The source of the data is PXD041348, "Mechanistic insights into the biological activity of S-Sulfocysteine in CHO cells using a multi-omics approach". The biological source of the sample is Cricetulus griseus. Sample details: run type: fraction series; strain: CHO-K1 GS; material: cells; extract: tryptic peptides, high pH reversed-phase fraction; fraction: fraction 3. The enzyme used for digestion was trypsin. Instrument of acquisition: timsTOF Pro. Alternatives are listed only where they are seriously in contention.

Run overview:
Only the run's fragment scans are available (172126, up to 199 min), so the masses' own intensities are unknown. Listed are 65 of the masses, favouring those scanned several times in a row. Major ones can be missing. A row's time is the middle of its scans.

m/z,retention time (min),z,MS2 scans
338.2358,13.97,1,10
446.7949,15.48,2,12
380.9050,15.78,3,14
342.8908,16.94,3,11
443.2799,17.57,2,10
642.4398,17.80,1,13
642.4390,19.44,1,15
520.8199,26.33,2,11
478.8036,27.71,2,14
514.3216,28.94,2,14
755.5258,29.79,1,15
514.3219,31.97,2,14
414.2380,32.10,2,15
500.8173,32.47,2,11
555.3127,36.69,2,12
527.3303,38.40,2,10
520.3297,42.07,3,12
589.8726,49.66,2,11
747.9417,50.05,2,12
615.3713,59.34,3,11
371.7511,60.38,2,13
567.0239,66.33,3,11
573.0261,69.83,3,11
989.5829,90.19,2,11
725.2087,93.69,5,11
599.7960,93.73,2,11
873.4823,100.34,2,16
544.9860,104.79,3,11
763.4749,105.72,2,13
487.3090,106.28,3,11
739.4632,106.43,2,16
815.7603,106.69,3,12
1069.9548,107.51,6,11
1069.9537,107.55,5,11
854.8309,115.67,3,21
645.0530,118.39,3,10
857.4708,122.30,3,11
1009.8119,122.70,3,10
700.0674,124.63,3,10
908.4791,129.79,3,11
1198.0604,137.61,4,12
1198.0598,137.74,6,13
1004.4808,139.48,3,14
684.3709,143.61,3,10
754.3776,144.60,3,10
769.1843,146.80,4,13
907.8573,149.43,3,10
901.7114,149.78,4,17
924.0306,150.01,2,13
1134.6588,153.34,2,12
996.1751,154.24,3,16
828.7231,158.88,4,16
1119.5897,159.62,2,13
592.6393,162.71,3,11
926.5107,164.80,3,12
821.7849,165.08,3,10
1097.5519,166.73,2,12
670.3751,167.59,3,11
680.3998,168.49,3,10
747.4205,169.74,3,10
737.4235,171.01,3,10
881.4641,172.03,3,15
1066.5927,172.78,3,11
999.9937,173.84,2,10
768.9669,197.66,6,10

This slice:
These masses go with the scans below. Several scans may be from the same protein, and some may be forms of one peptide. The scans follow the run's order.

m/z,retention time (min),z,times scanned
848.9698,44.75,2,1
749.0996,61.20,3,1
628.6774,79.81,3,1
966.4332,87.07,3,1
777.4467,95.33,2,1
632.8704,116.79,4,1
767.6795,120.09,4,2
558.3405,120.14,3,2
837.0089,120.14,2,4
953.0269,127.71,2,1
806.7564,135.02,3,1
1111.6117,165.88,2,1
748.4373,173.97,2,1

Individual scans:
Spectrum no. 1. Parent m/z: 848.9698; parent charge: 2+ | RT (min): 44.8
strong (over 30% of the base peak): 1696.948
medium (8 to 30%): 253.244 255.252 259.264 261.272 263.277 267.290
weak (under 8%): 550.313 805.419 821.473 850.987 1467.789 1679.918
What each peak is: y5 = 821.473; b3 +(tmtpro)-SAS = 550.313; p = 1696.948
Interpretation: (tmtpro)-SASPSAAGGQQK(tmtpro) (prob. 0.60) / something unlisted (prob. 0.40)
Source protein: Zinc finger protein 800 isoform X4 (Znf800, A0A9J7H7U3), if the peptide is right

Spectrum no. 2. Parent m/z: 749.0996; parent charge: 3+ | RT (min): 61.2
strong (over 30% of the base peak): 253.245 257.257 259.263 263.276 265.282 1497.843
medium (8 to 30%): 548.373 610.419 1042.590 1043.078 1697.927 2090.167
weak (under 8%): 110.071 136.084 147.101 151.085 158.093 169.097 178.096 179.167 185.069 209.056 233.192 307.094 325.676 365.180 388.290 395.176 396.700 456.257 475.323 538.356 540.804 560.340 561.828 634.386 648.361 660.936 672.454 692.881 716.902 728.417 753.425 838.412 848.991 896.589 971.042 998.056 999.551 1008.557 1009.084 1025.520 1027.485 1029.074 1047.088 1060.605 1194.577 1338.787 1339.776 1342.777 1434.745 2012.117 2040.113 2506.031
What each peak is: y2 +PK(tmtpro) = 548.373; y7^2+ = 660.936; b5 = 838.412; b9 = 1194.577; b11 +AK(tmtpro) = 1697.927
Interpretation: (tmtpro)-TEN(deam)STSTPAAK(tmtpro)PK(tmtpro) (prob. 0.30) / something unlisted (prob. 0.70)
Source protein: Histone H1.0 (LOC100752547, G3I501), if the peptide is right

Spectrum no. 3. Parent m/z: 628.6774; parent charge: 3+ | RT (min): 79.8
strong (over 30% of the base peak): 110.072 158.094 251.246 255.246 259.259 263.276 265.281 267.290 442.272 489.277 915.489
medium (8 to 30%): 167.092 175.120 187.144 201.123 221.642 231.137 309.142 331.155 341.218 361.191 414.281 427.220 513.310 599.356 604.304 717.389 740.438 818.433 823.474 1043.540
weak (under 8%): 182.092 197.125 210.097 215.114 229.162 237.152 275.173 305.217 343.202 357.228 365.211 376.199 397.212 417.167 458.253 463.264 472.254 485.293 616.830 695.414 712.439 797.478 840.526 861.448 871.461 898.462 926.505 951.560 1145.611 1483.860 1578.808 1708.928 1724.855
What each peak is: y1 +R = 175.120; y4 +GSG = 376.199; y5 +L = 489.277; y6 +D = 604.304; y7 +L = 717.389; y8 +T = 818.433; y9 +P = 915.489; y9^2+ = 458.253; y10 +Q = 1043.540; b1 +(tmtpro)-H = 442.272; b1^2+ = 221.642; b2 +A = 513.310; b4 +NI = 740.438; y1-NH3 = 158.094; y2-NH3 = 215.114; y5-NH3 = 472.254; y9-NH3 = 898.462; b5-H2O = 823.474; a1 = 414.281; a3 = 599.356; a4 = 712.439; int(PTLD) = 427.220; Imm-H = 110.072; intact tag = 305.217
Interpretation: (tmtpro)-HANITQPTLDLGSGR (prob. 0.99)
Source protein: Polynucleotide 5'-hydroxyl-kinase NOL9 (A0A8C2QN95)

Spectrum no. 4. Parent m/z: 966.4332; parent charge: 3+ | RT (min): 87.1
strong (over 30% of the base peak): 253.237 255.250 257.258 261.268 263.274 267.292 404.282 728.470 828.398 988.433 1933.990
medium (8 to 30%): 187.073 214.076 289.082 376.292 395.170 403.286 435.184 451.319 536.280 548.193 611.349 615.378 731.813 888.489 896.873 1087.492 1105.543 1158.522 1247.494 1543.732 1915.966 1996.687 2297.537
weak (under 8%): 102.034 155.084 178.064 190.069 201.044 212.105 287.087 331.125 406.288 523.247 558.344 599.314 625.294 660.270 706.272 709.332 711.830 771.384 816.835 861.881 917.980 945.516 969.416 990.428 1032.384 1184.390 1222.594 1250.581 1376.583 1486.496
What each peak is: y1 +K(tmtpro) = 451.319; y2 +C(cam) = 611.349; y3 +C(cam) = 771.384; y4 +G = 828.398; y5 +C(cam) = 988.433; y6 +V = 1087.492; y7 +A = 1158.522; y10^2+ +SGC(cam) = 731.813; y14^2+ = 896.873; y21^2+ = 1247.494; b1 +(tmtpro)-V = 404.282; b4 +PGG = 615.378; b5 +I = 728.470; b6 +C(cam) = 888.489; b7 +G = 945.516; b8 +C(cam) = 1105.543; a1 = 376.292; int(GSGE) = 331.125
Interpretation: (tmtpro)-VPGGIC(cam)GC(cam)GSGESGC(cam)AVC(cam)GC(cam)C(cam)K(tmtpro) (prob. 0.99)
Source protein: E3 ubiquitin-protein ligase MYCBP2 (Mycbp2, A0A8C2QK97)

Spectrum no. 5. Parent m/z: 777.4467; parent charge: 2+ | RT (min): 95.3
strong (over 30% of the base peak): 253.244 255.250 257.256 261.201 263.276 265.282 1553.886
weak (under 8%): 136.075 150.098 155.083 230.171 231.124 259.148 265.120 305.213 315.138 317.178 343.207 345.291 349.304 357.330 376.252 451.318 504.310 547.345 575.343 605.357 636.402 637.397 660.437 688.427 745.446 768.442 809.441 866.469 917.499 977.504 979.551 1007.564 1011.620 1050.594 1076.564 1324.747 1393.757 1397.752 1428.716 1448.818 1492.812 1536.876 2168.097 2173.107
What each peak is: y1 +K(tmtpro) = 451.318; y2 +W = 637.397; y4 +GD = 809.441; y5 +G = 866.469; y6 +L = 979.551; y7 +A = 1050.594; b1 +(tmtpro)-A = 376.252; b2 +Q = 504.310; b3 +A = 575.343; b4 +L = 688.427; b5 +G = 745.446; b7 +GD = 917.499; a3 = 547.345; a4 = 660.437; p-H2O^2+ = 768.442; p = 1553.886; intact tag = 305.213
Interpretation: (tmtpro)-AQALGGDWK(tmtpro) (prob. 0.90)
Source protein: Polynucleotide 5'-hydroxyl-kinase NOL9 (A0A8C2QN95)

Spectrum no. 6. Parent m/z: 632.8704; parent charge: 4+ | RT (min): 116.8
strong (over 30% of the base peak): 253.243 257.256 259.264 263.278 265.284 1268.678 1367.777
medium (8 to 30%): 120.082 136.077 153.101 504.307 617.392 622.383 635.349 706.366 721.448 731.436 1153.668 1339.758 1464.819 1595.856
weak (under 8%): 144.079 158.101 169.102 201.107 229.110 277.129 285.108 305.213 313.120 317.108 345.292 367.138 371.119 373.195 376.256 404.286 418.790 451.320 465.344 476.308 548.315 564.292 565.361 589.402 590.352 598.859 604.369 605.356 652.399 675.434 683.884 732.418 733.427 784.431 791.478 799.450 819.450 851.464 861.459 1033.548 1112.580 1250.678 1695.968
What each peak is: y1 +K(tmtpro) = 451.320; y2 +N = 565.361; y3 +G = 622.383; y4 +V = 721.448; b1 +(tmtpro)-V = 404.286; b2^2+ +K(tmtpro) = 418.790; b3^2+ +D = 476.308; b5 +SD = 1153.668; b6 +D = 1268.678; b7 +V = 1367.777; b8 +P = 1464.819; b9 +M = 1595.856; y3-H2O = 604.369; y3-NH3 = 605.356; b6-H2O = 1250.678; intact tag = 305.213
Interpretation: (tmtpro)-VK(tmtpro)DSDDVPMVLVGNK(tmtpro) (prob. 0.99)
Source protein: Cold shock domain-containing protein E1 (I79_013072, G3HQH1)

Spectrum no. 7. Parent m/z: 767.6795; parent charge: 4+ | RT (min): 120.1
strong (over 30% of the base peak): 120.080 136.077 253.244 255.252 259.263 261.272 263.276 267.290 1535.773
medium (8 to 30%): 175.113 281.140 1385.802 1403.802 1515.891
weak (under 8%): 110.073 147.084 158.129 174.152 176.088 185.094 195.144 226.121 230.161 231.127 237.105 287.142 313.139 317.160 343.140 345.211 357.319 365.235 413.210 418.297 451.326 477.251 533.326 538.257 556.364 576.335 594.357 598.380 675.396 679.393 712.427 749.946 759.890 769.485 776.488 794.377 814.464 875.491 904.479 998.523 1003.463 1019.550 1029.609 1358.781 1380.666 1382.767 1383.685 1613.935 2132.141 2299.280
What each peak is: y2 +FK(tmtpro) = 598.380; y3 +N = 712.427; y4 +Y = 875.491; b8 = 1403.802; b10 +IP = 1613.935; b8-H2O = 1385.802; b9-H2O^2+ = 749.946; Imm-F = 120.080; Imm-Y = 136.077
Interpretation: (tmtpro)-K(tmtpro)QPGPEGTIPYVTTDYNFK(tmtpro) (prob. 0.90)
Source protein: Polynucleotide 5'-hydroxyl-kinase NOL9 (A0A8C2QN95)

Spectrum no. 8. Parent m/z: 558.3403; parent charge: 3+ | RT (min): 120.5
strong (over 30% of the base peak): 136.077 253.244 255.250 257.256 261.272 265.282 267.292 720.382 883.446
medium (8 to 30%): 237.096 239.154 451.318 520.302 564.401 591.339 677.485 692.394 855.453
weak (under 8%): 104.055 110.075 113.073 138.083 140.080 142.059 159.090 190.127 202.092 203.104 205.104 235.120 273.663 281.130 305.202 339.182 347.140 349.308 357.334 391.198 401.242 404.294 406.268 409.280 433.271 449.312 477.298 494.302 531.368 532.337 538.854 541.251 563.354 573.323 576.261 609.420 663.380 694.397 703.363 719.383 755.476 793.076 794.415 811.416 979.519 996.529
What each peak is: y1 +K(tmtpro) = 451.318; y2 +L = 564.401; y3 +L = 677.485; b2 +(tmtpro)-TN = 520.302; b3 +A = 591.339; b4 +E = 720.382; b5 +Y = 883.446; b6 +L = 996.529; a5 = 855.453; Imm-Y = 136.077
Interpretation: (tmtpro)-TNAEYLLLK(tmtpro) (prob. 0.99)
Source protein: Polynucleotide 5'-hydroxyl-kinase NOL9 (A0A8C2QN95)

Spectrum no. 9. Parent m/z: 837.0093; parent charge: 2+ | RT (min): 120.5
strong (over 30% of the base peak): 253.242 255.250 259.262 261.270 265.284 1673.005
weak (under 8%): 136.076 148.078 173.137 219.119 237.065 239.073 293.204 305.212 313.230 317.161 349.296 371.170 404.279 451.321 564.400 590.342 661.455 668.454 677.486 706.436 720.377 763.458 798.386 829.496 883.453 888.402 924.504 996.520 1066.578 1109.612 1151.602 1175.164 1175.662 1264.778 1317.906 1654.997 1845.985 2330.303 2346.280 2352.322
The same neutral mass as scan 8, in a different charge state and at about the same time. Recurring here: scan 8's b4, b5, b6, y1, y2 and y3.
What each peak is: y1 +K(tmtpro) = 451.321; y2 +L = 564.400; y3 +L = 677.486; b4 = 720.377; b5 +Y = 883.453; b6 +L = 996.520; b7 +L = 1109.612; p = 1673.005; Imm-Y = 136.076; intact tag = 305.212
Interpretation: (tmtpro)-TNAEYLLLK(tmtpro) (prob. 0.90)
Source protein: Polynucleotide 5'-hydroxyl-kinase NOL9 (A0A8C2QN95)

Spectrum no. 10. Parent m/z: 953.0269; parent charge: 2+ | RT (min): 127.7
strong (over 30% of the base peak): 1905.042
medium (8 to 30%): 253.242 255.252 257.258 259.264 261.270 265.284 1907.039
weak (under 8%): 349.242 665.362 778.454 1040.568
What each peak is: y10 = 1040.568; b3 +(tmtpro)-C(cam)SI = 665.362; b4 +L = 778.454; p = 1905.042
Interpretation: (tmtpro)-C(cam)SILSPELALPTGSR (prob. 0.60) / something unlisted (prob. 0.40)
Source protein: E3 ubiquitin-protein ligase MYCBP2 (Mycbp2, A0A8C2QK97), if the peptide is right

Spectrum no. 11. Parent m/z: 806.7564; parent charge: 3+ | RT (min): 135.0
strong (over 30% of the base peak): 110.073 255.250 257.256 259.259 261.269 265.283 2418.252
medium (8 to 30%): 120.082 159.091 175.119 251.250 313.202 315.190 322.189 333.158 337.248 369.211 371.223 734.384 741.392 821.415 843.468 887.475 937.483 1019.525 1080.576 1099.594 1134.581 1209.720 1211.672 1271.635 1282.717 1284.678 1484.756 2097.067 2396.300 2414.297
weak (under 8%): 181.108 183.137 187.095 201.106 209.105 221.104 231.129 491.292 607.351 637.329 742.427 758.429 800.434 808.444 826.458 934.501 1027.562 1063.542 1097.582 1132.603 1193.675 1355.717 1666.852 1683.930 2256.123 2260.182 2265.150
What each peak is: y1 +R = 175.119; y2 +F = 322.189; y5 +VTD = 637.329; y6 +P = 734.384; y7 +S = 821.415; y8 +L = 934.501; y9 +E = 1063.542; y10 +A = 1134.581; y11 +H = 1271.635; y13^2+ +PI = 741.392; y15 +GQ = 1666.852; b1 +(tmtpro)-W = 491.292; b5 = 937.483; b8 +PIH = 1284.678; b9 +A = 1355.717; b10 +E = 1484.756; b16 = 2097.067; p = 2418.252; Imm-H = 110.073; Imm-F = 120.082; Imm-W = 159.091
Interpretation: (tmtpro)-WFNGQPIHAELSPVTDFR (prob. 0.99)
Source protein: Splicing factor U2AF 35 kDa subunit isoform X4 (U2af1, A0A8C2LDR2)

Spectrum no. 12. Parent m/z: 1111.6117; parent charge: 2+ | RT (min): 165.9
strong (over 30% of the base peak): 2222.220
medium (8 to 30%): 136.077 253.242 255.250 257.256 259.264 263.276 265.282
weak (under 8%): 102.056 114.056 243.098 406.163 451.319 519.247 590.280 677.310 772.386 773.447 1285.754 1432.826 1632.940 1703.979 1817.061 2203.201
What each peak is: y1 +K(tmtpro) = 451.319; y6 = 1285.754; y7 +F = 1432.826; y8^2+ +I = 773.447; y9 +S = 1632.940; y10 +A = 1703.979; y11 +L = 1817.061; b1 +(ac)-A = 114.056; b2 +E = 243.098; b3 +Y = 406.163; b4 +L = 519.247; b5 +A = 590.280; b6 +S = 677.310; b7-H2O = 772.386; p = 2222.220; Imm-E = 102.056; Imm-Y = 136.077
Interpretation: (ac)-AEYLASIFGTEK(tmtpro)DK(tmtpro) (prob. 0.99)
Source protein: Splicing factor U2AF 35 kDa subunit isoform X4 (U2af1, A0A8C2LDR2)

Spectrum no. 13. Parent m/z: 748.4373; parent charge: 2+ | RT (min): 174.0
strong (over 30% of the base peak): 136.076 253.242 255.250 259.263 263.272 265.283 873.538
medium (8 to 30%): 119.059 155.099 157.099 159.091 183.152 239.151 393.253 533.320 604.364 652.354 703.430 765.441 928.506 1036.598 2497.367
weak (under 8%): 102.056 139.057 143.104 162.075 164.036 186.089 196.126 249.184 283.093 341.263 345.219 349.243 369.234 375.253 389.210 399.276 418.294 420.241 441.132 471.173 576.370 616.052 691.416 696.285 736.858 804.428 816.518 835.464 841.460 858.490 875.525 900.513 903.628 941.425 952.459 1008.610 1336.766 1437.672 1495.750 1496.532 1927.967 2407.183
What each peak is: b1 +(tmtpro)-D = 420.241; b2 +L = 533.320; b3 +A = 604.364; b4 +V = 703.430; b5 +L = 816.518; b6 +G = 873.538; b7 +Y = 1036.598; a3 = 576.370; a7 = 1008.610; Imm-Y = 136.076
Interpretation: (tmtpro)-DLAVLGYLSQL (prob. 0.70) / something unlisted (prob. 0.30)
Source protein: Polynucleotide 5'-hydroxyl-kinase NOL9 (A0A8C2QN95), if the peptide is right

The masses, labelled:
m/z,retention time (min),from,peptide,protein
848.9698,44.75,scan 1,(tmtpro)-SASPSAAGGQQK(tmtpro) (uncertain),"Znf800, if the peptide is right"
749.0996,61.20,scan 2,(tmtpro)-TEN(deam)STSTPAAK(tmtpro)PK(tmtpro) (only a guess),"Histone H1.0 (G3I501), if the peptide is right"
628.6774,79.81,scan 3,(tmtpro)-HANITQPTLDLGSGR,Polynucleotide 5'-hydroxyl-kinase NOL9 (A0A8C2QN95)
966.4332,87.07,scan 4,(tmtpro)-VPGGIC(cam)GC(cam)GSGESGC(cam)AVC(cam)GC(cam)C(cam)K(tmtpro),Mycbp2
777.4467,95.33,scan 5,(tmtpro)-AQALGGDWK(tmtpro),Polynucleotide 5'-hydroxyl-kinase NOL9 (A0A8C2QN95)
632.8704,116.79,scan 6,(tmtpro)-VK(tmtpro)DSDDVPMVLVGNK(tmtpro),Cold shock domain-containing protein E1 (G3HQH1)
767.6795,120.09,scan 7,(tmtpro)-K(tmtpro)QPGPEGTIPYVTTDYNFK(tmtpro),Polynucleotide 5'-hydroxyl-kinase NOL9 (A0A8C2QN95)
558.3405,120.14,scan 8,(tmtpro)-TNAEYLLLK(tmtpro),Polynucleotide 5'-hydroxyl-kinase NOL9 (A0A8C2QN95)
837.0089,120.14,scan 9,(tmtpro)-TNAEYLLLK(tmtpro),Polynucleotide 5'-hydroxyl-kinase NOL9 (A0A8C2QN95)
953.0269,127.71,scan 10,(tmtpro)-C(cam)SILSPELALPTGSR (uncertain),"Mycbp2, if the peptide is right"
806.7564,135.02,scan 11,(tmtpro)-WFNGQPIHAELSPVTDFR,U2af1
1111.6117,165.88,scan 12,(ac)-AEYLASIFGTEK(tmtpro)DK(tmtpro),U2af1
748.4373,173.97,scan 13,(tmtpro)-DLAVLGYLSQL (uncertain),"Polynucleotide 5'-hydroxyl-kinase NOL9 (A0A8C2QN95), if the peptide is right"

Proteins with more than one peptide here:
- Scans 3, 5, 7, 8 and 9: 4 peptides of Polynucleotide 5'-hydroxyl-kinase NOL9 (A0A8C2QN95). These scans cover residues 178-186, 251-265, 396-404 and 792-810 of its 836 residues. Scan 13 may belong here too.
- Scans 11 and 12: 2 peptides of Splicing factor U2AF 35 kDa subunit isoform X4 (U2af1, A0A8C2LDR2). These scans cover residues 2-15 and 134-151 of its 239 residues.